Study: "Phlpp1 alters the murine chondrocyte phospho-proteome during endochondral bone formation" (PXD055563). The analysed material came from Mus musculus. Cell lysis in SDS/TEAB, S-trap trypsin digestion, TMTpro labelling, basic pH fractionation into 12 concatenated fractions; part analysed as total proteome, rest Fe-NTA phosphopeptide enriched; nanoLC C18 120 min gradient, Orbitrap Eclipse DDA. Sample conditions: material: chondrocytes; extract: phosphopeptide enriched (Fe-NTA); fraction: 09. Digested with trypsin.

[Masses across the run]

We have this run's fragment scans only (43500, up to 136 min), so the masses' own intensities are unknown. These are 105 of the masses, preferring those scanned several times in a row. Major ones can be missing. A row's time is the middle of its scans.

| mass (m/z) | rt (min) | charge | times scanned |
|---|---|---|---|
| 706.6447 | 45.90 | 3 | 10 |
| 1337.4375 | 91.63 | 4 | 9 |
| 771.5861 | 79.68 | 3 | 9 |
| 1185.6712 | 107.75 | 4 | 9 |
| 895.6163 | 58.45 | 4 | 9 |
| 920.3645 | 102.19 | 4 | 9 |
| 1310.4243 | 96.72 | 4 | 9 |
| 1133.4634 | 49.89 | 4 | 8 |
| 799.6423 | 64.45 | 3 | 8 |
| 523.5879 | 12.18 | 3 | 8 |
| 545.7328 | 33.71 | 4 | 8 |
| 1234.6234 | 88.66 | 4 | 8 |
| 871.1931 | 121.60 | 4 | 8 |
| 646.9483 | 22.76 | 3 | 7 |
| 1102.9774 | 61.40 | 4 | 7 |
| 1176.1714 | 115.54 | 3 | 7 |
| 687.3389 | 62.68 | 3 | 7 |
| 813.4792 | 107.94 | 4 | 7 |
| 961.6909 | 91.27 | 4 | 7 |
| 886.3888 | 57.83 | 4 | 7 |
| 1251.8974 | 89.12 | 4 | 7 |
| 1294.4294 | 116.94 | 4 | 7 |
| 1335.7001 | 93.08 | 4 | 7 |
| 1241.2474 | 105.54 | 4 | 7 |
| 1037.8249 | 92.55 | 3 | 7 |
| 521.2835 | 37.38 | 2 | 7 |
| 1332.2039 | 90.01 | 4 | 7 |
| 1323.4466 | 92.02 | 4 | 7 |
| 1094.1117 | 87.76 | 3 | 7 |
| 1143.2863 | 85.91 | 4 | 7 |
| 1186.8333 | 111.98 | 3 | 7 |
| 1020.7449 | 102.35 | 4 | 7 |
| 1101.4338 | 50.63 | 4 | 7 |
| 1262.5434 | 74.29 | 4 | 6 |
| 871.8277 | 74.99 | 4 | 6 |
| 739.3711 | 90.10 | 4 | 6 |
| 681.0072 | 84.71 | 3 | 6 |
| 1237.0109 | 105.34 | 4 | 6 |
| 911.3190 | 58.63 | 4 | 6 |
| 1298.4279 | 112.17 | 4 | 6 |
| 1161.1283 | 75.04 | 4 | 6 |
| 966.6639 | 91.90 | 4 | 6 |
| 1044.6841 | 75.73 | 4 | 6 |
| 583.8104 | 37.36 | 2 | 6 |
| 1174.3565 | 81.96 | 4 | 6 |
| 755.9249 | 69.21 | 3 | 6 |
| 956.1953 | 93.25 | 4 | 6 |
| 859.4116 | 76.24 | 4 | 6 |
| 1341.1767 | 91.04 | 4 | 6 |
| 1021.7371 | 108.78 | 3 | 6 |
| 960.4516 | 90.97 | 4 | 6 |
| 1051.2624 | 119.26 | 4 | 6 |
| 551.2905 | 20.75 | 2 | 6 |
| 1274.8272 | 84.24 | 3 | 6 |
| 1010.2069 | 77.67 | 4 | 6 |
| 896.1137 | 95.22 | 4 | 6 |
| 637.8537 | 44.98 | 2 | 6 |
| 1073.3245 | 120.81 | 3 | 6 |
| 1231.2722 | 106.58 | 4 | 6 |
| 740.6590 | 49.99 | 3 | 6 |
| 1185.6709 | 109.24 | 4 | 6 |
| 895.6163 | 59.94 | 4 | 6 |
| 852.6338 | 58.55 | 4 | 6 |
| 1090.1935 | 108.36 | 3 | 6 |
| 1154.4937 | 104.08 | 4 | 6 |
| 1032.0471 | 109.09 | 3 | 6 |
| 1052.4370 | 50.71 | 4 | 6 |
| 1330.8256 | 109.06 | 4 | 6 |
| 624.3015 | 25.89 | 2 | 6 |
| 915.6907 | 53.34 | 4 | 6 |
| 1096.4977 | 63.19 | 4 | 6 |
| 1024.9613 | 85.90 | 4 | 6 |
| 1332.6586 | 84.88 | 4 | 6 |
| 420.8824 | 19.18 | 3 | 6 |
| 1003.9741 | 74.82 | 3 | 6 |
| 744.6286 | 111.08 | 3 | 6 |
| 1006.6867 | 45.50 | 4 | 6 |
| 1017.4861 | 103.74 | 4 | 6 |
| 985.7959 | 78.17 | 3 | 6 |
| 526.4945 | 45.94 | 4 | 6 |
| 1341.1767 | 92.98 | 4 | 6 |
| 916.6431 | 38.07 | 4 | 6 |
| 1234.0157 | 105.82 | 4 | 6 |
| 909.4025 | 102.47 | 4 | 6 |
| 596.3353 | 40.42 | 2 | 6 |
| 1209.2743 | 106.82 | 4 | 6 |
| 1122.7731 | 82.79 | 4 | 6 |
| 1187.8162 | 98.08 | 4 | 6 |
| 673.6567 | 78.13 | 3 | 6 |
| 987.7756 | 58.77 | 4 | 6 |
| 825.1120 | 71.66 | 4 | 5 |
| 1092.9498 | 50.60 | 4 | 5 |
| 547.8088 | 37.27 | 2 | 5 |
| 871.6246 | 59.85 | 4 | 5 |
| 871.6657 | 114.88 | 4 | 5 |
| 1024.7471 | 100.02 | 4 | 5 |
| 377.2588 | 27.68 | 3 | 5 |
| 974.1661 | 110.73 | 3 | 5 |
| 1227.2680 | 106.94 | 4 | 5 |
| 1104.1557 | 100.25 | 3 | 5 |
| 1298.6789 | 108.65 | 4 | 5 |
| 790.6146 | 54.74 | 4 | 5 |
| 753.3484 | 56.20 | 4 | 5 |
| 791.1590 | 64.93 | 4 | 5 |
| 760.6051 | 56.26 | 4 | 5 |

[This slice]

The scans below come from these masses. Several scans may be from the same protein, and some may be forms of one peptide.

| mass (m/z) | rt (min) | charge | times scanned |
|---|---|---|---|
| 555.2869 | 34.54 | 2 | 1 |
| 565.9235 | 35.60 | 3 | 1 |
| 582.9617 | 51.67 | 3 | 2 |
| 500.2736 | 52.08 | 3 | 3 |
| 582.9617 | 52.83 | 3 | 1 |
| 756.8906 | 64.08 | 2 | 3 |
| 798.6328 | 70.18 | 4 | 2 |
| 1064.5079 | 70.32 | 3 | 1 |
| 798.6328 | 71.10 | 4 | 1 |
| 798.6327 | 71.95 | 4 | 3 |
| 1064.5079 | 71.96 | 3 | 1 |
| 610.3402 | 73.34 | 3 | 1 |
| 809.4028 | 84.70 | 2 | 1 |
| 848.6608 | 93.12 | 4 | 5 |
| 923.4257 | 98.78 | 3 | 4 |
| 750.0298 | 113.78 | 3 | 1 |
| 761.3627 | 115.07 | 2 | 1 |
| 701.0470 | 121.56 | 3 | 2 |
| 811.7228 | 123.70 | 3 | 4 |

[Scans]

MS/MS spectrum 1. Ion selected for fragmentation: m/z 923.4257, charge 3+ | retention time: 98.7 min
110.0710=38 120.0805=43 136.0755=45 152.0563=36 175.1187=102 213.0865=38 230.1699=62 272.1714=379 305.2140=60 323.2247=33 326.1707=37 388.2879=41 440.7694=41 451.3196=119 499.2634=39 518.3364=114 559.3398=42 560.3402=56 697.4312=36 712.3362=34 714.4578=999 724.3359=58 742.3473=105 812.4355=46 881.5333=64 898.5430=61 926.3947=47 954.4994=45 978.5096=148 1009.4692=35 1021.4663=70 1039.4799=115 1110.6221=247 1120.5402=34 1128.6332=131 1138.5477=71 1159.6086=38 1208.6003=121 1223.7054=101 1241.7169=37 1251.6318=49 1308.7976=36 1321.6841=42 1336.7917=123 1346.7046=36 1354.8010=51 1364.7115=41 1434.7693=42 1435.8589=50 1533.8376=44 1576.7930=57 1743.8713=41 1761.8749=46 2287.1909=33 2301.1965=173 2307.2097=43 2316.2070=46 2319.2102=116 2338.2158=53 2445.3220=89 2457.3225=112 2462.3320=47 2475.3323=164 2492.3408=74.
Peptide call: [+304.2071]-GRLT[+79.9663]PSPDIIVLS[+79.9663]DNEASS[+79.9663]PR (probable)
Protein: Transcriptional repressor p66-beta (Gatad2b, Q8VHR5)
Peak annotations:
- y1, 175.1187
- y2, 272.1714
- b2, 518.3364
- b4, 812.4355
- b8, 1208.6003
- b9, 1321.6841
- b10, 1434.7693
- b11, 1533.8376
- y5-98, 499.2634
- y7-98, 742.3473
- b4-98, 714.4578
- b6-98, 898.5430
- b6-18, 978.5096
- b8-98, 1110.6221
- b9-98, 1223.7054
- b10-98, 1336.7917
- b11-98, 1435.8589
- int PD, 213.0865
- int PDI, 326.1707
- cleaved tag, 305.2140

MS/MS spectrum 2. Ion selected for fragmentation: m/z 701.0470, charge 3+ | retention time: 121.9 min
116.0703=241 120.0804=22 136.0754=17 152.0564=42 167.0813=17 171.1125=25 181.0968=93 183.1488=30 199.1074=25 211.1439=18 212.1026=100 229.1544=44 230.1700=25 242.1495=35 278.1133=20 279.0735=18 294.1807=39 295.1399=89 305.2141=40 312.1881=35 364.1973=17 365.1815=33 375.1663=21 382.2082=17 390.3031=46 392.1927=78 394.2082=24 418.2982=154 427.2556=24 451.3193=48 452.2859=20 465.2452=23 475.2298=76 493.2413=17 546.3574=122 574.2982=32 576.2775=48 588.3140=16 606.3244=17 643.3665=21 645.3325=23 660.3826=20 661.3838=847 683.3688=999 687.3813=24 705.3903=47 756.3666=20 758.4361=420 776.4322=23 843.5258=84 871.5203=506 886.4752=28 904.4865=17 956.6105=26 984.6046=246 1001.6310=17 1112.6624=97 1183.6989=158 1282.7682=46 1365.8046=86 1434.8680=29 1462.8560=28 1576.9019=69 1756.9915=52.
Peptide call: [+304.2071]-IQDPLLQAVT[+79.9663]PNPTLP (secure)
Protein: tRNA (guanine-N(7)-)-methyltransferase (Mettl1, Q9Z120)
Peak annotations:
- y1, 116.0703
- y2, 229.1544
- y4, 427.2556
- b1, 418.2982
- b2, 546.3574
- b3, 661.3838
- b4, 758.4361
- b5, 871.5203
- b6, 984.6046
- b7, 1112.6624
- b8, 1183.6989
- b9, 1282.7682
- y2-18, 211.1439
- y3-18, 312.1881
- b3-18, 643.3665
- b10-98, 1365.8046
- b11-98, 1462.8560
- b12-98, 1576.9019
- a1, 390.3031
- a5, 843.5258
- a6, 956.6105
- int AV, 171.1125
- int PT-18, 181.0968
- int PT, 199.1074
- int PN, 212.1026
- int LQ, 242.1495
- int T[+79.9663]P, 279.0735
- int PLLQ, 452.2859
- cleaved tag, 305.2141

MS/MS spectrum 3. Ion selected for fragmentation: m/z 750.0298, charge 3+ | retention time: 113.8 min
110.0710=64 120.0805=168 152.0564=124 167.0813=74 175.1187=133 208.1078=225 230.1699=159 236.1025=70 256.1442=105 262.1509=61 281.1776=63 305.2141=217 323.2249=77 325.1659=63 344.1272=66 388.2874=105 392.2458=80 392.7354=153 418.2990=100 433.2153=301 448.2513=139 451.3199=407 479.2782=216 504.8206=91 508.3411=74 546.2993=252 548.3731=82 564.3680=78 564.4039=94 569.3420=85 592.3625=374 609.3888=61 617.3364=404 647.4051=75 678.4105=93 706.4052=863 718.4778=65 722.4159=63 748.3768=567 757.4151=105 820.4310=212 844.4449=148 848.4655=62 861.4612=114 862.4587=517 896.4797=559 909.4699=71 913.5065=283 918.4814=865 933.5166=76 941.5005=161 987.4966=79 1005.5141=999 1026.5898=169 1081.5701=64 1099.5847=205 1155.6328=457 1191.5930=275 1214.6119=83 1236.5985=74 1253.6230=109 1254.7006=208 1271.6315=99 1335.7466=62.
Peptide call: [+304.2071]-SSLNSS[+79.9663]PWSGLMALGNSR (uncertain); [+304.2071]-SSLNS[+79.9663]SPWSGLMALGNSR (uncertain)
The peaks do not settle the modification site.
Protein: Dolichyl-diphosphooligosaccharide--protein glycosyltransferase subunit STT3B (Stt3b, Q3TDQ1)
Peak annotations for the leading candidate:
- y1, 175.1187
- y2, 262.1509
- y4, 433.2153
- y5, 546.2993
- y6, 617.3364
- y7, 748.3768
- y8, 861.4612
- y9, 918.4814
- y10, 1005.5141
- y11, 1191.5930
- b1, 392.2458
- b2, 479.2782
- b3, 592.3625
- b4, 706.4052
- y4-18^2, 208.1078
- y10-18, 987.4966
- b6-98, 862.4587
- a3, 564.3680
- a4, 678.4105
- cleaved tag, 305.2141

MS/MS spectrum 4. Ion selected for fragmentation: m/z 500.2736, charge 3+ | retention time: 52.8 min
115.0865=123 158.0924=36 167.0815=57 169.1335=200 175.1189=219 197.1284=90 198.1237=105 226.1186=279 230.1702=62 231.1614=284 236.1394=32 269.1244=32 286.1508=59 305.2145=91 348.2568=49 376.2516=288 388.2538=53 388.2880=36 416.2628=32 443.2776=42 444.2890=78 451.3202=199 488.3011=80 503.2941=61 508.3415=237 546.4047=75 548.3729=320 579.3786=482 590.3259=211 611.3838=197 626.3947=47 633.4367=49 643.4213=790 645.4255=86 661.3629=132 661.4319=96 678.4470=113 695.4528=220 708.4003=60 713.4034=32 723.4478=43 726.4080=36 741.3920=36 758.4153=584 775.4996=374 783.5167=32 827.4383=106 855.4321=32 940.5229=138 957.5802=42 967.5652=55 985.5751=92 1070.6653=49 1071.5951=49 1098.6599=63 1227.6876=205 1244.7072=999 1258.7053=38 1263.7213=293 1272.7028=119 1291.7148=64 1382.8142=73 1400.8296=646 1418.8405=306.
Peptide call: [+304.2071]-RIS[+79.9663]PASSLQR (secure)
Protein: SH3 and PX domain-containing protein 2A (Sh3pxd2a, O89032)
Peak annotations:
- y1, 175.1189
- y3, 416.2628
- y4, 503.2941
- y5, 590.3259
- y6, 661.3629
- y7, 758.4153
- b1^2, 231.1614
- b3, 741.3920
- y1-17, 158.0924
- y2-17, 286.1508
- y8-98, 827.4383
- y9-98, 940.5229
- b3-98, 643.4213
- b7-98, 985.5751
- b8-98, 1098.6599
- a2, 546.4047
- a3, 713.4034
- cleaved tag, 305.2145

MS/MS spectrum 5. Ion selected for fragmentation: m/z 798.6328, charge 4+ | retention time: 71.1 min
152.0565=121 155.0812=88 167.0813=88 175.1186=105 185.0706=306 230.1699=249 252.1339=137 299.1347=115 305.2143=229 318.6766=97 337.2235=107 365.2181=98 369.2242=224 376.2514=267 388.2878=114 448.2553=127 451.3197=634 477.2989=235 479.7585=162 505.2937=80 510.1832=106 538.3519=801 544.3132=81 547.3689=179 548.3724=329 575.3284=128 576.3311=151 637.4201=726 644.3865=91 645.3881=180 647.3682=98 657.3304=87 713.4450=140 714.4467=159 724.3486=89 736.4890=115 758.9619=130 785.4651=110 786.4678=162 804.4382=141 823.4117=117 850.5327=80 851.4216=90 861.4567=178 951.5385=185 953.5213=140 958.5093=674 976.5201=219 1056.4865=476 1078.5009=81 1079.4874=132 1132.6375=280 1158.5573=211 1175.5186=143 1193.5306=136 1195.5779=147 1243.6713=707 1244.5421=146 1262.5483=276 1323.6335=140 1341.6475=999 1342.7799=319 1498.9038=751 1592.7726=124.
Peptide call: [+304.2071]-RTPSNS[+79.9663]SVQPPGLTEEAPGPAS[+79.9663]PTPPR (outside chance); [+304.2071]-RT[+79.9663]PSNSSVQPPGLTEEAPGPAS[+79.9663]PTPPR (outside chance); [+304.2071]-RTPSNS[+79.9663]SVQPPGLTEEAPGPASPT[+79.9663]PPR (outside chance); [+304.2071]-RTPS[+79.9663]NSSVQPPGLTEEAPGPAS[+79.9663]PTPPR (outside chance)
The peaks do not settle the modification site.
Protein: Scavenger receptor class F member 2 (Scarf2, P59222), if the peptide is right
Peak annotations for the leading candidate:
- y1, 175.1186
- y3, 369.2242
- y10, 1056.4865
- b9, 1341.6475
- b12, 1592.7726
- y6-98^2, 318.6766
- y8-98, 804.4382
- y9-98, 861.4567
- y10-98, 958.5093
- y10-98^2, 479.7585
- b4-17^2, 365.2181
- b8-18, 1195.5779
- b9-98, 1243.6713
- b9-18, 1323.6335
- int PPG, 252.1339
- int PSN, 299.1347
- cleaved tag, 305.2143

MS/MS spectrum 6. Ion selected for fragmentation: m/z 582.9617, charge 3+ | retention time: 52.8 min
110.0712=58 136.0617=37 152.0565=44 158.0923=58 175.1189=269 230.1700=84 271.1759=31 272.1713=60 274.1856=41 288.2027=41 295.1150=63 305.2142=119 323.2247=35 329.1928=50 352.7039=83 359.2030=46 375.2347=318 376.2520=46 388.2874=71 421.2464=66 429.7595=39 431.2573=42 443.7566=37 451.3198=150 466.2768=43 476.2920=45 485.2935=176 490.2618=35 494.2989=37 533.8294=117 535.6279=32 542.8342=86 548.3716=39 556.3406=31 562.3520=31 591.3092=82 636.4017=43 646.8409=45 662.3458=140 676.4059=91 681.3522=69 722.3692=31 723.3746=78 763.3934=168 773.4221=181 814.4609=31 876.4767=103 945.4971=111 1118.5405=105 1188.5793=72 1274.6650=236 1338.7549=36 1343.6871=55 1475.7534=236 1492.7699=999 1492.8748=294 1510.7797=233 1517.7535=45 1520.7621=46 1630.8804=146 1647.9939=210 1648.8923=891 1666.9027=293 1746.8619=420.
Peptide call: [+304.2071]-RNES[+79.9663]LTATDSLR (secure)
Protein: SH3 and PX domain-containing protein 2A (Sh3pxd2a, O89032)
Peak annotations:
- y1, 175.1189
- y2, 288.2027
- y3, 375.2347
- y4, 490.2618
- y5, 591.3092
- y6, 662.3458
- y7, 763.3934
- y8, 876.4767
- b3^2, 352.7039
- y1-17, 158.0923
- y2-17, 271.1759
- y9-98, 945.4971
- y11-98, 1188.5793
- b4-98, 773.4221
- b5-98^2, 443.7566
- b9-98, 1274.6650
- b10-98^2, 681.3522
- a3, 676.4059
- p, 1746.8619
- cleaved tag, 305.2142

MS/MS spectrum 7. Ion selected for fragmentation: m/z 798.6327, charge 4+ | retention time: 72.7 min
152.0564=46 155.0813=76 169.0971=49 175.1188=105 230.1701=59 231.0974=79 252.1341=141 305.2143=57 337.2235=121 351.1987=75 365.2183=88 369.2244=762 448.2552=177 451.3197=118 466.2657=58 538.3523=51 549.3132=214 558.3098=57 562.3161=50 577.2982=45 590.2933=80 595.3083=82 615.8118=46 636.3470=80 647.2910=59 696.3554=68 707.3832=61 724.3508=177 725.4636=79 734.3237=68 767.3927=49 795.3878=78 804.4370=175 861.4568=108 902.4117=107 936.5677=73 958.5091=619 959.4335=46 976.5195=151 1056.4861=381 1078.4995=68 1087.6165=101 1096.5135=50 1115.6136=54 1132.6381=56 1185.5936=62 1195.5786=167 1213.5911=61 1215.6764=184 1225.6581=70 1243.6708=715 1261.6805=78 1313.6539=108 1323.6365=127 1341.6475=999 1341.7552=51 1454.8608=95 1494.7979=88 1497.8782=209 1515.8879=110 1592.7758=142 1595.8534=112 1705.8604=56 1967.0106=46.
Peptide call: [+304.2071]-RT[+79.9663]PSNSSVQPPGLTEEAPGPASPT[+79.9663]PPR (outside chance); [+304.2071]-RTPSNS[+79.9663]SVQPPGLTEEAPGPASPT[+79.9663]PPR (outside chance); [+304.2071]-RTPS[+79.9663]NSSVQPPGLTEEAPGPASPT[+79.9663]PPR (outside chance)
The peaks do not settle the modification site.
Protein: Scavenger receptor class F member 2 (Scarf2, P59222)
Peak annotations for the leading candidate:
- y1, 175.1188
- y3, 369.2244
- y5, 647.2910
- y6, 734.3237
- y8, 902.4117
- y9, 959.4335
- y10, 1056.4861
- b8, 1213.5911
- b9, 1341.6475
- b12, 1592.7758
- b13, 1705.8604
- y5-98, 549.3132
- y6-98, 636.3470
- y7-98, 707.3832
- y8-98, 804.4370
- y9-98, 861.4568
- y10-98, 958.5091
- b7-18, 1096.5135
- b8-98, 1115.6136
- b8-18, 1195.5786
- b8-98^2, 558.3098
- b9-98, 1243.6708
- b9-18, 1323.6365
- b12-98, 1494.7979
- b16-98, 1967.0106
- a8, 1185.5936
- a9, 1313.6539
- int PG, 155.0813
- int AP, 169.0971
- int TE, 231.0974
- int PPG, 252.1341
- int PPGL, 365.2183
- int PPGLT, 466.2657
- int PPGLTE, 595.3083
- cleaved tag, 305.2143

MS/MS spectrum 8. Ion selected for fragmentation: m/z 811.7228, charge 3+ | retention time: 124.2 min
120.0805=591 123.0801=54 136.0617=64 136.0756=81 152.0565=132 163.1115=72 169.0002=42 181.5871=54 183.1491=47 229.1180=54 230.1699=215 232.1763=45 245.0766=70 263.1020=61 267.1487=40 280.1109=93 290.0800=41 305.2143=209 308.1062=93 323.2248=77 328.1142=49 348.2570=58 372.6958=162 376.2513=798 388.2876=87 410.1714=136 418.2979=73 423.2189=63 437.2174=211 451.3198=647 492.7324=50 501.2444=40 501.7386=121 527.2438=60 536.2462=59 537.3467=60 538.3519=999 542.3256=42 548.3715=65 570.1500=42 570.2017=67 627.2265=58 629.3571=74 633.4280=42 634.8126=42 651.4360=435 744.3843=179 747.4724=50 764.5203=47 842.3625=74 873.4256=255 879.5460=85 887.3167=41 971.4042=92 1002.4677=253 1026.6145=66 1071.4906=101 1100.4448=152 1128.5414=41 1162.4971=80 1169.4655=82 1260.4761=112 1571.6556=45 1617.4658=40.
Peptide call: [+304.2071]-APS[+79.9663]SDEEC[+57.0215]FFDLLSK[+304.2071] (favoured); [+304.2071]-APSS[+79.9663]DEEC[+57.0215]FFDLLSK[+304.2071] (outside chance)
The peaks do not settle the modification site.
Protein: G-protein-signaling modulator 1 (Gpsm1, Q6IR34)
Peak annotations for the leading candidate:
- y1, 451.3198
- y2, 538.3519
- y3, 651.4360
- y4, 764.5203
- y5, 879.5460
- y6, 1026.6145
- b1, 376.2513
- b5, 842.3625
- b6, 971.4042
- b7, 1100.4448
- b8, 1260.4761
- y3-18, 633.4280
- b3-98, 542.3256
- b4-98, 629.3571
- b5-98, 744.3843
- b6-98, 873.4256
- b7-98, 1002.4677
- b8-98, 1162.4971
- b11-98, 1571.6556
- a1, 348.2570
- int DL, 229.1180
- int DE, 245.0766
- int FD, 263.1020
- int C[+57.0215]F-28, 280.1109
- int EC[+57.0215], 290.0800
- int C[+57.0215]F, 308.1062
- int FFD, 410.1714
- int C[+57.0215]FFD, 570.2017
- immonium F, 120.0805
- cleaved tag, 305.2143

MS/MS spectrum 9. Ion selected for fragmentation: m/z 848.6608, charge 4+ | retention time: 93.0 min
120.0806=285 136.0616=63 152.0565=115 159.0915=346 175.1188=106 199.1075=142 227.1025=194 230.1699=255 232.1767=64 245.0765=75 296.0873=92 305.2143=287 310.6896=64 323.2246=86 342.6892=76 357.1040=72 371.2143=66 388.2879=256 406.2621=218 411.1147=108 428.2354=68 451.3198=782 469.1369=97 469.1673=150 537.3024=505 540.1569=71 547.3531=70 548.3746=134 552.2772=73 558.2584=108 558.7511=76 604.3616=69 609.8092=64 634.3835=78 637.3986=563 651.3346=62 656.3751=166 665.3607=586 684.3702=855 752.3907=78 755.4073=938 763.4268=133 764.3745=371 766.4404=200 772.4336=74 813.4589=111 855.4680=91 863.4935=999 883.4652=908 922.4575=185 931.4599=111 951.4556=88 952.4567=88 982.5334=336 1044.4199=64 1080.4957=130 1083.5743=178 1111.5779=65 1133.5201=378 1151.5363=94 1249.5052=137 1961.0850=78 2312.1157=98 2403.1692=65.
Peptide call: [+304.2071]-TMFAQVES[+79.9663]DDEESK[+304.2071]NEPEWK[+304.2071] (probable); [+304.2071]-TMFAQVESDDEES[+79.9663]K[+304.2071]NEPEWK[+304.2071] (outside chance)
The peaks do not settle the modification site.
Protein: WD repeat-containing protein 70 (Wdr70, Q3TWF6)
Peak annotations for the leading candidate:
- y1, 451.3198
- y2, 637.3986
- y3, 766.4404
- y4, 863.4935
- y8^2, 813.4589
- b1, 406.2621
- b2, 537.3024
- b3, 684.3702
- b4, 755.4073
- b5, 883.4652
- b6, 982.5334
- b7, 1111.5779
- y2-17^2, 310.6896
- y14-98, 2312.1157
- a3, 656.3751
- a5, 855.4680
- a7, 1083.5743
- int EP-28, 199.1075
- int EP, 227.1025
- int DE, 245.0765
- int K[+304.2071]N, 547.3531
- int SK[+304.2071]N, 634.3835
- int ESK[+304.2071]N, 763.4268
- immonium F, 120.0806
- immonium W, 159.0915
- cleaved tag, 305.2143

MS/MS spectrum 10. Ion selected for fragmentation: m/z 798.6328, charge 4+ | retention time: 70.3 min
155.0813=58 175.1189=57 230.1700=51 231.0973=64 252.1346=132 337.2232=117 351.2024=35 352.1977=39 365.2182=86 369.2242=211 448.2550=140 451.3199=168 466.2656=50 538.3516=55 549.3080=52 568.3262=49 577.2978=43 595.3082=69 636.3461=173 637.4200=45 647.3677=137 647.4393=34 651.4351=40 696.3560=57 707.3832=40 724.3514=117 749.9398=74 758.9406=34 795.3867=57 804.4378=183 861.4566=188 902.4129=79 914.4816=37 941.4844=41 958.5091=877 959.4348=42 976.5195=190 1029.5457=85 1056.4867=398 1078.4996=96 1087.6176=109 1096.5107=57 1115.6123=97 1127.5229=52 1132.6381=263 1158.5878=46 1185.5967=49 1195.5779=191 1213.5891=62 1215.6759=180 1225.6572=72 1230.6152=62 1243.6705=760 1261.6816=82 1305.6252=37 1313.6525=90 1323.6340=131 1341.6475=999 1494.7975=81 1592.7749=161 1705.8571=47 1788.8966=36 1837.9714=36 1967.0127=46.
Peptide call: [+304.2071]-RT[+79.9663]PSNSSVQPPGLTEEAPGPASPT[+79.9663]PPR (outside chance); [+304.2071]-RTPS[+79.9663]NSSVQPPGLTEEAPGPASPT[+79.9663]PPR (outside chance); [+304.2071]-RTPSNS[+79.9663]SVQPPGLTEEAPGPASPT[+79.9663]PPR (outside chance); [+304.2071]-RT[+79.9663]PSNSSVQPPGLTEEAPGPAS[+79.9663]PTPPR (outside chance)
The peaks do not settle the modification site.
Protein: Scavenger receptor class F member 2 (Scarf2, P59222), if the peptide is right
Peak annotations for the leading candidate:
- y1, 175.1189
- y3, 369.2242
- y8, 902.4129
- y9, 959.4348
- y10, 1056.4867
- y11, 1127.5229
- b8, 1213.5891
- b9, 1341.6475
- b12, 1592.7749
- b13, 1705.8571
- y3-17, 352.1977
- y6-98, 636.3461
- y7-98, 707.3832
- y8-98, 804.4378
- y9-98, 861.4566
- y10-98, 958.5091
- y11-98, 1029.5457
- y12-98, 1158.5878
- b7-18, 1096.5107
- b8-98, 1115.6123
- b8-18, 1195.5779
- b9-98, 1243.6705
- b9-18, 1323.6340
- b12-98, 1494.7975
- b14-18, 1788.8966
- b15-98, 1837.9714
- b16-98, 1967.0127
- a8, 1185.5967
- a9, 1313.6525
- int PG, 155.0813
- int TE, 231.0973
- int PPG, 252.1346
- int PPGL, 365.2182
- int PPGLT, 466.2656
- int PPGLTE, 595.3082

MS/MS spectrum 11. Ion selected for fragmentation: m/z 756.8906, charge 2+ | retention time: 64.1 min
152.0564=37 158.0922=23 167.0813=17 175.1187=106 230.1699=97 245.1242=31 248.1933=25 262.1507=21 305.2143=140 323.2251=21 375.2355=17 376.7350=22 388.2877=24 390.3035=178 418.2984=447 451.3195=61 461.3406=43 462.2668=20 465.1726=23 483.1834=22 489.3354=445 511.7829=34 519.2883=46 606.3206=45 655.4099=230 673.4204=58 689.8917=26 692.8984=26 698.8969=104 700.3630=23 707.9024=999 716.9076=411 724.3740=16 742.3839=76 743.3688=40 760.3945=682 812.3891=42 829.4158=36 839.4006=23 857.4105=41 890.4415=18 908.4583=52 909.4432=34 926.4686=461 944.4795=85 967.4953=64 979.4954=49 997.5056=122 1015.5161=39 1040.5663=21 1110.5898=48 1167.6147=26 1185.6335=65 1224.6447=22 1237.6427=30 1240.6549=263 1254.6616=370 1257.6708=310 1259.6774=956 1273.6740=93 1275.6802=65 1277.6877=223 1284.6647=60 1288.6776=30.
Peptide call: [+304.2071]-LAPS[+79.9663]PGSGSLSR (secure)
Protein: Zinc finger protein 516 (Znf516, Q7TSH3)
Peak annotations:
- y1, 175.1187
- y2, 262.1507
- y3, 375.2355
- y4, 462.2668
- y5, 519.2883
- y6, 606.3206
- y8, 760.3945
- b1, 418.2984
- b2, 489.3354
- y1-17, 158.0922
- y2-17, 245.1242
- y8-18, 742.3839
- y8-17, 743.3688
- y9-98, 829.4158
- y10-98, 926.4686
- y11-98, 997.5056
- b4-98, 655.4099
- b9-98, 1040.5663
- a1, 390.3035
- a2, 461.3406
- p-98^2, 707.9024
- cleaved tag, 305.2143

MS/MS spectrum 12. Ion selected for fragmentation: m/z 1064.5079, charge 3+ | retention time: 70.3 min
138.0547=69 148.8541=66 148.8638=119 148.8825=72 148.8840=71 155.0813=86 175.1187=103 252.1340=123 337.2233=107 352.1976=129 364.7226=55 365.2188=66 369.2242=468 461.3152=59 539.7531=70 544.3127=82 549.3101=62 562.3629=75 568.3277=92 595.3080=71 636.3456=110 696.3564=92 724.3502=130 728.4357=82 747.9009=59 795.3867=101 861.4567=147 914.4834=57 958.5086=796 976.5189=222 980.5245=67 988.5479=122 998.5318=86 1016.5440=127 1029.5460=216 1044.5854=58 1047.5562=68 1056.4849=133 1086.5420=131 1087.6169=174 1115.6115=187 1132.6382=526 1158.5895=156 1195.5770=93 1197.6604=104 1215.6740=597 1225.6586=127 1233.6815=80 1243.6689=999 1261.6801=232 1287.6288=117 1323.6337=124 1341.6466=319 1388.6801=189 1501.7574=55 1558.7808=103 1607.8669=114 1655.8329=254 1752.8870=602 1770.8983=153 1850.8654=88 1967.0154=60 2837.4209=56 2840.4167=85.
Peptide call: [+304.2071]-RTPS[+79.9663]NSSVQPPGLTEEAPGPASPT[+79.9663]PPR (favoured); [+304.2071]-RTPS[+79.9663]NSSVQPPGLTEEAPGPAS[+79.9663]PTPPR (outside chance)
The peaks do not settle the modification site.
Protein: Scavenger receptor class F member 2 (Scarf2, P59222)
Peak annotations for the leading candidate:
- y1, 175.1187
- y3, 369.2242
- y10, 1056.4849
- y18, 1850.8654
- b1, 461.3152
- b2, 562.3629
- b9, 1341.6466
- y3-17, 352.1976
- y5-98, 549.3101
- y6-98, 636.3456
- y9-98, 861.4567
- y10-98, 958.5086
- y11-98, 1029.5460
- y12-98, 1158.5895
- y13-98, 1287.6288
- y14-98, 1388.6801
- y15-98, 1501.7574
- y16-98, 1558.7808
- y17-98, 1655.8329
- y18-98, 1752.8870
- b4-98, 728.4357
- b4-98^2, 364.7226
- b7-98, 1016.5440
- b8-98, 1115.6115
- b8-18, 1195.5770
- b9-98, 1243.6689
- b9-18, 1323.6337
- b12-98^2, 747.9009
- b13-98, 1607.8669
- b16-98, 1967.0154
- int PG, 155.0813
- int PPG, 252.1340
- int PPGL, 365.2188
- int PPGLTE, 595.3080

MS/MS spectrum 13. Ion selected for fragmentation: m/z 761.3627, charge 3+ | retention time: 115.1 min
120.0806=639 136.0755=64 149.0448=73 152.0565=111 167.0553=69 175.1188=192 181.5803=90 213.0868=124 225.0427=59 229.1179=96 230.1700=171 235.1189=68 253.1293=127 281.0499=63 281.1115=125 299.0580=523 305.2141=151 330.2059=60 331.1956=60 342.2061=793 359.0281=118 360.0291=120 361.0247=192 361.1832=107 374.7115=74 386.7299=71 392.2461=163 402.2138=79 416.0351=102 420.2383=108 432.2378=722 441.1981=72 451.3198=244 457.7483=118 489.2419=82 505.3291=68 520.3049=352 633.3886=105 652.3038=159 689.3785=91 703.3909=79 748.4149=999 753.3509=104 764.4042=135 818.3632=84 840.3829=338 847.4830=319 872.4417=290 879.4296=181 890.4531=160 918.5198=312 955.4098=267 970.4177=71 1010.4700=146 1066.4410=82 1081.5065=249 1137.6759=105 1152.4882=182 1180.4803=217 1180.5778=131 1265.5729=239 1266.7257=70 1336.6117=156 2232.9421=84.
Peptide call: [+304.2071]-SQIDVALS[+79.9663]QDSTYQGER isolated at M+1 (probable)
Protein: Regulator of nonsense transcripts 1 (Upf1, Q9EPU0)
Peak annotations:
- y1, 175.1188
- y3, 361.1832
- y4, 489.2419
- y5, 652.3038
- y6, 753.3509
- y7, 840.3829
- y8, 955.4098
- b1, 392.2461
- b2, 520.3049
- b3, 633.3886
- b4, 748.4149
- b5, 847.4830
- b6, 918.5198
- y9-17, 1066.4410
- y10-98, 1152.4882
- y11-98, 1265.5729
- y12-98, 1336.6117
- immonium Y, 136.0755
- cleaved tag, 305.2141

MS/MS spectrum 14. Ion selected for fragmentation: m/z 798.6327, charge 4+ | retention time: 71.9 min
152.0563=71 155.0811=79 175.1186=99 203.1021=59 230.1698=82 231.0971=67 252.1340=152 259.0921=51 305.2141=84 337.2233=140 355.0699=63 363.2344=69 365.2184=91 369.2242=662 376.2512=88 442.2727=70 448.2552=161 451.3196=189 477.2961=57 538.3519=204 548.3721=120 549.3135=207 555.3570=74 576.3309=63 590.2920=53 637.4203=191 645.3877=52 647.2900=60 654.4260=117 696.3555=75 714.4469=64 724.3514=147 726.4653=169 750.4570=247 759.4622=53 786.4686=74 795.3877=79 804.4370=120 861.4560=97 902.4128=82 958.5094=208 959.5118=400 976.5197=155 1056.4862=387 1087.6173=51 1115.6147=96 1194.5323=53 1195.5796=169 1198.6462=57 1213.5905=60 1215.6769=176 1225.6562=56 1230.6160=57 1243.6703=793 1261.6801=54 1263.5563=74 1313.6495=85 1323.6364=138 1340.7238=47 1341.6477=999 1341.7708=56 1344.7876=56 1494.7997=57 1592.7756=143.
Peptide call: [+304.2071]-RTPSNS[+79.9663]SVQPPGLTEEAPGPASPT[+79.9663]PPR (outside chance); [+304.2071]-RT[+79.9663]PSNSSVQPPGLTEEAPGPASPT[+79.9663]PPR (outside chance); [+304.2071]-RTPS[+79.9663]NSSVQPPGLTEEAPGPASPT[+79.9663]PPR (outside chance); [+304.2071]-RTPSNSS[+79.9663]VQPPGLTEEAPGPASPT[+79.9663]PPR (outside chance)
The peaks do not settle the modification site.
Protein: Scavenger receptor class F member 2 (Scarf2, P59222)
Peak annotations for the leading candidate:
- y1, 175.1186
- y3, 369.2242
- y5, 647.2900
- y8, 902.4128
- y10, 1056.4862
- b8, 1213.5905
- b9, 1341.6477
- b12, 1592.7756
- y5-98, 549.3135
- y8-98, 804.4370
- y9-98, 861.4560
- y10-98, 958.5094
- b4-17^2, 365.2184
- b8-98, 1115.6147
- b8-18, 1195.5796
- b9-98, 1243.6703
- b9-18, 1323.6364
- b10-98, 1340.7238
- b12-98, 1494.7997
- a9, 1313.6495
- int PG, 155.0811
- int TE-28, 203.1021
- int TE, 231.0971
- int PPG, 252.1340
- int EE, 259.0921
- cleaved tag, 305.2141

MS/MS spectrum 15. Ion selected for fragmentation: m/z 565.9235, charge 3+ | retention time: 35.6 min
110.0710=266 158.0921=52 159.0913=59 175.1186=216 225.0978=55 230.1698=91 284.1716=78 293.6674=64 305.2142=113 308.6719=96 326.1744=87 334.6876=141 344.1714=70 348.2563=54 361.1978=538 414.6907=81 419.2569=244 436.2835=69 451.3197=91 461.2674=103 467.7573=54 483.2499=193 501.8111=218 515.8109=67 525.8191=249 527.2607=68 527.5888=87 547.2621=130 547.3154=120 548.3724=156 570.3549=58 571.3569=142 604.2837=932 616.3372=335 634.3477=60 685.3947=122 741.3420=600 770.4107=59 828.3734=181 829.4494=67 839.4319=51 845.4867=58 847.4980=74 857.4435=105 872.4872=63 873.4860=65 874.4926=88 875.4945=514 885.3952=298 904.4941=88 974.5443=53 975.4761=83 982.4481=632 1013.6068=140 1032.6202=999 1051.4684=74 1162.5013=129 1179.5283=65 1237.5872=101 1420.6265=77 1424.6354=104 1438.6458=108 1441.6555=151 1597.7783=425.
Peptide call: [+304.2071]-NQS[+79.9663]PGSHGGEWR (secure)
Protein: Starch-binding domain-containing protein 1 (Stbd1, Q8C7E7)
Peak annotations:
- y1, 175.1186
- y2, 361.1978
- y4, 547.2621
- y5, 604.2837
- y6, 741.3420
- y7, 828.3734
- y7^2, 414.6907
- y8, 885.3952
- y9, 982.4481
- b1, 419.2569
- b2, 547.3154
- y1-17, 158.0921
- y2-17, 344.1714
- y10-98, 1051.4684
- y11-98, 1179.5283
- b3-98, 616.3372
- b5-98, 770.4107
- b6-98, 857.4435
- b10-98, 1237.5872
- int SH, 225.0978
- immonium H, 110.0710
- immonium W, 159.0913
- cleaved tag, 305.2142

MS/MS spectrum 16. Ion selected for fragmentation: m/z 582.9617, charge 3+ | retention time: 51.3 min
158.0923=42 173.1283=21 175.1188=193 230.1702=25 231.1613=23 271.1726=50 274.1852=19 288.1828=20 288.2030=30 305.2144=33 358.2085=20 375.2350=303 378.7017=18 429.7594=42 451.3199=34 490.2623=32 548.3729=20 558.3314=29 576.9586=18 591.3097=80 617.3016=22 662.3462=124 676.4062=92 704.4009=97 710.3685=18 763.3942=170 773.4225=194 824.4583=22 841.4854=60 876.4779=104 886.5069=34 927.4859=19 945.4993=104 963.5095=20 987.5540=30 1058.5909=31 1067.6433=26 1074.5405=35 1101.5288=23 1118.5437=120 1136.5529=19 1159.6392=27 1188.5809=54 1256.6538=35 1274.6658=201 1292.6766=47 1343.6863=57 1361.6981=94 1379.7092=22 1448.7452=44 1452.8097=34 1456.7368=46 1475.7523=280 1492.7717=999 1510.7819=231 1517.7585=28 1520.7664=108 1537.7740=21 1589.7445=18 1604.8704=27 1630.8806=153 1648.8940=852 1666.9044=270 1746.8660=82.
The same precursor as scan 6, but 2 min earlier. Shared peaks include scan 6's y1, y2, y3, y4, y5, y6, y7 and y8.
Peptide call: [+304.2071]-RNES[+79.9663]LTATDSLR (secure)
Protein: SH3 and PX domain-containing protein 2A (Sh3pxd2a, O89032)
Peak annotations:
- y1, 175.1188
- y2, 288.2030
- y3, 375.2350
- y4, 490.2623
- y5, 591.3097
- y6, 662.3462
- y7, 763.3942
- y8, 876.4779
- b1^2, 231.1613
- b2^2, 288.1828
- b3, 704.4009
- y1-17, 158.0923
- y3-17, 358.2085
- y9-98, 945.4993
- y10-98, 1074.5405
- y11-98, 1188.5809
- b2-17, 558.3314
- b4-98, 773.4225
- b5-98, 886.5069
- b6-98, 987.5540
- b7-98, 1058.5909
- b8-98, 1159.6392
- b9-98, 1274.6658
- b10-98, 1361.6981
- a3, 676.4062
- p-18^3, 576.9586
- p, 1746.8660
- cleaved tag, 305.2144

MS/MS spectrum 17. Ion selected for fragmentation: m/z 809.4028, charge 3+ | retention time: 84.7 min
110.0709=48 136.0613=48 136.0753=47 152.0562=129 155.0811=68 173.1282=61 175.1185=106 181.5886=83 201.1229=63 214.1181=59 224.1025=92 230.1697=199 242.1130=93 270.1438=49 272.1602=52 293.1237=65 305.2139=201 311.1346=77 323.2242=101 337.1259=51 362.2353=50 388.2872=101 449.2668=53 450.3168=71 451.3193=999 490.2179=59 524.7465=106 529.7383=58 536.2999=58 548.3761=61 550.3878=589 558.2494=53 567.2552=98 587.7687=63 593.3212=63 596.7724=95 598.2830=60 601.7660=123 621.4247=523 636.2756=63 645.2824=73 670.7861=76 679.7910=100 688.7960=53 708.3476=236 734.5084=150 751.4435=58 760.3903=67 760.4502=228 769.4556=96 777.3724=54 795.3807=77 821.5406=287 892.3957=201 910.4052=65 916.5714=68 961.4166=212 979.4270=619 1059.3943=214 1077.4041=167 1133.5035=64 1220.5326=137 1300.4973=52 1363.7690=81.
Peptide call: [+304.2071]-GSSGDSDS[+79.9663]PGSSSLSLAVK[+304.2071] (probable); [+304.2071]-GSSGDS[+79.9663]DSPGSSSLSLAVK[+304.2071] (outside chance)
The peaks do not settle the modification site.
Protein: SH3 and PX domain-containing protein 2A (Sh3pxd2a, O89032)
Peak annotations for the leading candidate:
- y1, 451.3193
- y2, 550.3878
- y3, 621.4247
- y4, 734.5084
- y5, 821.5406
- b1, 362.2353
- b2, 449.2668
- b3, 536.2999
- b4, 593.3212
- b5, 708.3476
- b6, 795.3807
- b7, 910.4052
- b8, 1077.4041
- b6-18, 777.3724
- b7-18, 892.3957
- b8-98, 979.4270
- b8-18, 1059.3943
- b10-98, 1133.5035
- b11-98, 1220.5326
- b11-18, 1300.4973
- int PG, 155.0811
- int SL-28, 173.1282
- int SL, 201.1229
- int PGS-18, 224.1025
- int PGS, 242.1130
- int SLA, 272.1602
- cleaved tag, 305.2139

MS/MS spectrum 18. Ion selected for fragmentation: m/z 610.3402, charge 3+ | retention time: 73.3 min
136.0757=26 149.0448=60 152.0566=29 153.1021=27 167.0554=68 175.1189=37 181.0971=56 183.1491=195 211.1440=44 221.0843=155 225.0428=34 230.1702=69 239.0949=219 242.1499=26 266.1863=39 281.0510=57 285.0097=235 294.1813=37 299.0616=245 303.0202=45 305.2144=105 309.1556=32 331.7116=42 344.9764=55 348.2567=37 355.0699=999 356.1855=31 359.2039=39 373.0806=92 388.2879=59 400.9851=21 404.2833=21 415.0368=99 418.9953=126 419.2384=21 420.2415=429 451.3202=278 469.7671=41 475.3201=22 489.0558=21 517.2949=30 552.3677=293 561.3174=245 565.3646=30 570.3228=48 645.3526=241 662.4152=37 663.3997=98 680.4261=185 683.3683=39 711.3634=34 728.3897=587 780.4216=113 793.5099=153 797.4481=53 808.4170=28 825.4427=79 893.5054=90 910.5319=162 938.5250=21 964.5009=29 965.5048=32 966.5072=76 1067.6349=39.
Peptide call: [+304.2071]-DPQT[+79.9663]PILQTK[+304.2071] (secure)
Protein: Targeting protein for Xklp2 (Tpx2, A2APB8)
Peak annotations:
- y1, 451.3202
- y2, 552.3677
- y3, 680.4261
- y4, 793.5099
- b1, 420.2415
- b2, 517.2949
- b3, 645.3526
- y3-18, 662.4152
- y3-17, 663.3997
- y3-18^2, 331.7116
- b4-98, 728.3897
- b5-98, 825.4427
- b6-98, 938.5250
- cleaved tag, 305.2144

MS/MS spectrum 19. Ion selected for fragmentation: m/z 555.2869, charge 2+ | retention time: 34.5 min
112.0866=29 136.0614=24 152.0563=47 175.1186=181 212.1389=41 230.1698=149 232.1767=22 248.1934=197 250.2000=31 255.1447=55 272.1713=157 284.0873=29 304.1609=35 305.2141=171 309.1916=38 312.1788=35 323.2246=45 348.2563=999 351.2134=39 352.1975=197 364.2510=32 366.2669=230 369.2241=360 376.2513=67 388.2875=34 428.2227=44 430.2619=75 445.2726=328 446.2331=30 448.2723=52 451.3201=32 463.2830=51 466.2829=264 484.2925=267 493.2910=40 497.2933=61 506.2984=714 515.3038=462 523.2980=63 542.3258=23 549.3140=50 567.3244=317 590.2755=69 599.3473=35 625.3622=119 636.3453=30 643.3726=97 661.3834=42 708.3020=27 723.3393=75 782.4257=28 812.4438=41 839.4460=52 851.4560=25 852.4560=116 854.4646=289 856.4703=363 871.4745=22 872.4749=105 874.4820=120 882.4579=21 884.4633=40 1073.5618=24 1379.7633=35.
Peptide call: [+304.2071]-AS[+79.9663]PTPPR (secure)
Protein: Scavenger receptor class F member 2 (Scarf2, P59222) (or a close relative)
Peak annotations:
- y1, 175.1186
- y2, 272.1713
- y3, 369.2241
- y5, 567.3244
- b1, 376.2513
- y2-17, 255.1447
- y3-18, 351.2134
- y3-17, 352.1975
- y5-18, 549.3140
- y6-98, 636.3453
- b2-98, 445.2726
- b3-98, 542.3258
- b4-98, 643.3726
- b4-18, 723.3393
- a1, 348.2563
- p-98^2, 506.2984
- immonium R-17, 112.0866
- cleaved tag, 305.2141

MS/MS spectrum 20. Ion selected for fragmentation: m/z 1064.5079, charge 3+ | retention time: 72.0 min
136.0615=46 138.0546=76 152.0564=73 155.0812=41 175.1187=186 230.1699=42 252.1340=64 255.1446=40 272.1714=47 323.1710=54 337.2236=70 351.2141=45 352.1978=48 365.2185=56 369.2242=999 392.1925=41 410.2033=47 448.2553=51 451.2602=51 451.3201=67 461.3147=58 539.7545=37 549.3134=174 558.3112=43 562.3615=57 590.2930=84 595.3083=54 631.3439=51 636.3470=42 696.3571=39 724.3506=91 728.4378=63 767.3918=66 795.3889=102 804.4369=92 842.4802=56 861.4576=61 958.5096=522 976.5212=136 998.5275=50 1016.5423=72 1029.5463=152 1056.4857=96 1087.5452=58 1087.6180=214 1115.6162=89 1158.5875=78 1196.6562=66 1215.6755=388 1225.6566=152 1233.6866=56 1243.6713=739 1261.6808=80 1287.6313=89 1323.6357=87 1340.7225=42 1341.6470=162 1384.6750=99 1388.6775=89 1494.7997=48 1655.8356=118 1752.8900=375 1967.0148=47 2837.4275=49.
Peptide call: [+304.2071]-RTPS[+79.9663]NSSVQPPGLTEEAPGPASPT[+79.9663]PPR (uncertain); [+304.2071]-RTPSNSS[+79.9663]VQPPGLTEEAPGPASPT[+79.9663]PPR (outside chance); [+304.2071]-RTPSNS[+79.9663]SVQPPGLTEEAPGPASPT[+79.9663]PPR (outside chance)
The peaks do not settle the modification site.
Protein: Scavenger receptor class F member 2 (Scarf2, P59222)
Peak annotations for the leading candidate:
- y1, 175.1187
- y2, 272.1714
- y3, 369.2242
- y10, 1056.4857
- b1, 461.3147
- b2, 562.3615
- b9, 1341.6470
- y2-17, 255.1446
- y3-18, 351.2141
- y3-17, 352.1978
- y5-98, 549.3134
- y6-98, 636.3470
- y8-98, 804.4369
- y9-98, 861.4576
- y10-98, 958.5096
- y11-98, 1029.5463
- y12-98, 1158.5875
- y13-98, 1287.6313
- y14-98, 1388.6775
- y17-98, 1655.8356
- y18-98, 1752.8900
- b4-98, 728.4378
- b5-98, 842.4802
- b7-98, 1016.5423
- b8-98, 1115.6162
- b8-98^2, 558.3112
- b9-98, 1243.6713
- b9-18, 1323.6357
- b10-98, 1340.7225
- b12-98, 1494.7997
- b16-98, 1967.0148
- int PG, 155.0812
- int PPG, 252.1340
- int QPP, 323.1710
- int PPGL, 365.2185
- int PGPAS, 410.2033
- int PPGLTE, 595.3083

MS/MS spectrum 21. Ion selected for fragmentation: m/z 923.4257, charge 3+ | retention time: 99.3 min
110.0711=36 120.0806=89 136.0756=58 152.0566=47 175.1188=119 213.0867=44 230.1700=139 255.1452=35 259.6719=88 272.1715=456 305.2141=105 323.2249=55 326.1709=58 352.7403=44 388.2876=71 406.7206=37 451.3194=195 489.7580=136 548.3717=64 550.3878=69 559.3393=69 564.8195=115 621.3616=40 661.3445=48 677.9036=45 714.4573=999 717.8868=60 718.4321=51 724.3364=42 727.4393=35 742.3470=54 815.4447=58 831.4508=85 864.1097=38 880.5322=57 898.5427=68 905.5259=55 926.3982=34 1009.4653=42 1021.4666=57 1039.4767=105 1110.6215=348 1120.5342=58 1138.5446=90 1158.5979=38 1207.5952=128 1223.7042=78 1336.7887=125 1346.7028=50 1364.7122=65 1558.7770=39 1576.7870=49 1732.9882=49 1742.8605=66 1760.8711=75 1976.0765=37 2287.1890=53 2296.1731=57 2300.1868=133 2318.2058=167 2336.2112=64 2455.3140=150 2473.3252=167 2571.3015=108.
Peptide call: [+304.2071]-GRLT[+79.9663]PSPDIIVLS[+79.9663]DNEASS[+79.9663]PR (favoured); [+304.2071]-GRLTPS[+79.9663]PDIIVLS[+79.9663]DNEASS[+79.9663]PR (outside chance)
The peaks do not settle the modification site.
Protein: Transcriptional repressor p66-beta (Gatad2b, Q8VHR5)
Peak annotations for the leading candidate:
- y1, 175.1188
- y2, 272.1715
- b2^2, 259.6719
- b4^2, 406.7206
- b9^2, 661.3445
- b10^2, 717.8868
- y2-17, 255.1452
- y7-98, 742.3470
- b4-98, 714.4573
- b6-98, 898.5427
- b6-18^2, 489.7580
- b8-98, 1110.6215
- b9-98, 1223.7042
- b10-98, 1336.7887
- b11-98^2, 718.4321
- b12-17^2, 815.4447
- int PD, 213.0867
- int PDI, 326.1709
- cleaved tag, 305.2141

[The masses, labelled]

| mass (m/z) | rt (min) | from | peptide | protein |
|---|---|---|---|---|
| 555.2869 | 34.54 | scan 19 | [+304.2071]-AS[+79.9663]PTPPR | Scarf2 (or a close relative) |
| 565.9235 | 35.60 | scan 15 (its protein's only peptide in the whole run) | [+304.2071]-NQS[+79.9663]PGSHGGEWR | Stbd1 (rests on one peptide) |
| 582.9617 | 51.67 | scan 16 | [+304.2071]-RNES[+79.9663]LTATDSLR | Sh3pxd2a |
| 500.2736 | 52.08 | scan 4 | [+304.2071]-RIS[+79.9663]PASSLQR | Sh3pxd2a |
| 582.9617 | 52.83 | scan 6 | [+304.2071]-RNES[+79.9663]LTATDSLR | Sh3pxd2a |
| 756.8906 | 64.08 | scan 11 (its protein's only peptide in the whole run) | [+304.2071]-LAPS[+79.9663]PGSGSLSR | Znf516 (rests on one peptide) |
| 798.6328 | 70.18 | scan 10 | [+304.2071]-RT[+79.9663]PSNSSVQPPGLTEEAPGPASPT[+79.9663]PPR (only a guess) | Scarf2, if the peptide is right |
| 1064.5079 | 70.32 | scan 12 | [+304.2071]-RTPS[+79.9663]NSSVQPPGLTEEAPGPASPT[+79.9663]PPR (site uncertain) | Scarf2 |
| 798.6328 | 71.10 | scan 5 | [+304.2071]-RTPSNS[+79.9663]SVQPPGLTEEAPGPAS[+79.9663]PTPPR (only a guess) | Scarf2, if the peptide is right |
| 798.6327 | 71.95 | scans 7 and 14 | [+304.2071]-RTPSNS[+79.9663]SVQPPGLTEEAPGPASPT[+79.9663]PPR (site uncertain) | Scarf2 |
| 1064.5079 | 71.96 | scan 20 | [+304.2071]-RTPS[+79.9663]NSSVQPPGLTEEAPGPASPT[+79.9663]PPR (site uncertain) | Scarf2 |
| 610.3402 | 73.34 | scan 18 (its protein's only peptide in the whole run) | [+304.2071]-DPQT[+79.9663]PILQTK[+304.2071] | Tpx2 (rests on one peptide) |
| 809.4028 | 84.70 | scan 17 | [+304.2071]-GSSGDSDS[+79.9663]PGSSSLSLAVK[+304.2071] (site uncertain) | Sh3pxd2a |
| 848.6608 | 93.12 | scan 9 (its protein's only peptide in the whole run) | [+304.2071]-TMFAQVES[+79.9663]DDEESK[+304.2071]NEPEWK[+304.2071] (site uncertain) | Wdr70 (rests on one peptide) |
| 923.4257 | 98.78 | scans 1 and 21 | [+304.2071]-GRLT[+79.9663]PSPDIIVLS[+79.9663]DNEASS[+79.9663]PR | Gatad2b |
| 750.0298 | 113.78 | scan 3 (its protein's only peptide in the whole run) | [+304.2071]-SSLNSS[+79.9663]PWSGLMALGNSR (site uncertain) | Stt3b (rests on one peptide) |
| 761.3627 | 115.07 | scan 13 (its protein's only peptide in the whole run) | [+304.2071]-SQIDVALS[+79.9663]QDSTYQGER isolated at M+1 | Upf1 (rests on one peptide) |
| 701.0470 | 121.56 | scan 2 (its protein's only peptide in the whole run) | [+304.2071]-IQDPLLQAVT[+79.9663]PNPTLP | Mettl1 (rests on one peptide) |
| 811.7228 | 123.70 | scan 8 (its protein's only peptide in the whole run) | [+304.2071]-APS[+79.9663]SDEEC[+57.0215]FFDLLSK[+304.2071] (site uncertain) | Gpsm1 (rests on one peptide) |

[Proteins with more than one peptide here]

- Scans 4, 6, 16 and 17: 3 peptides of SH3 and PX domain-containing protein 2A (Sh3pxd2a, O89032). These scans cover residues 590-599, 636-654 and 990-1001 of its 1124 residues.
- Scans 7, 12, 14, 19 and 20: 2 peptides of Scavenger receptor class F member 2 (Scarf2, P59222). These scans cover residues 689-715 of its 833 residues. 1 of the peptides could also come from a close relative. Scans 5 and 10 may belong here too.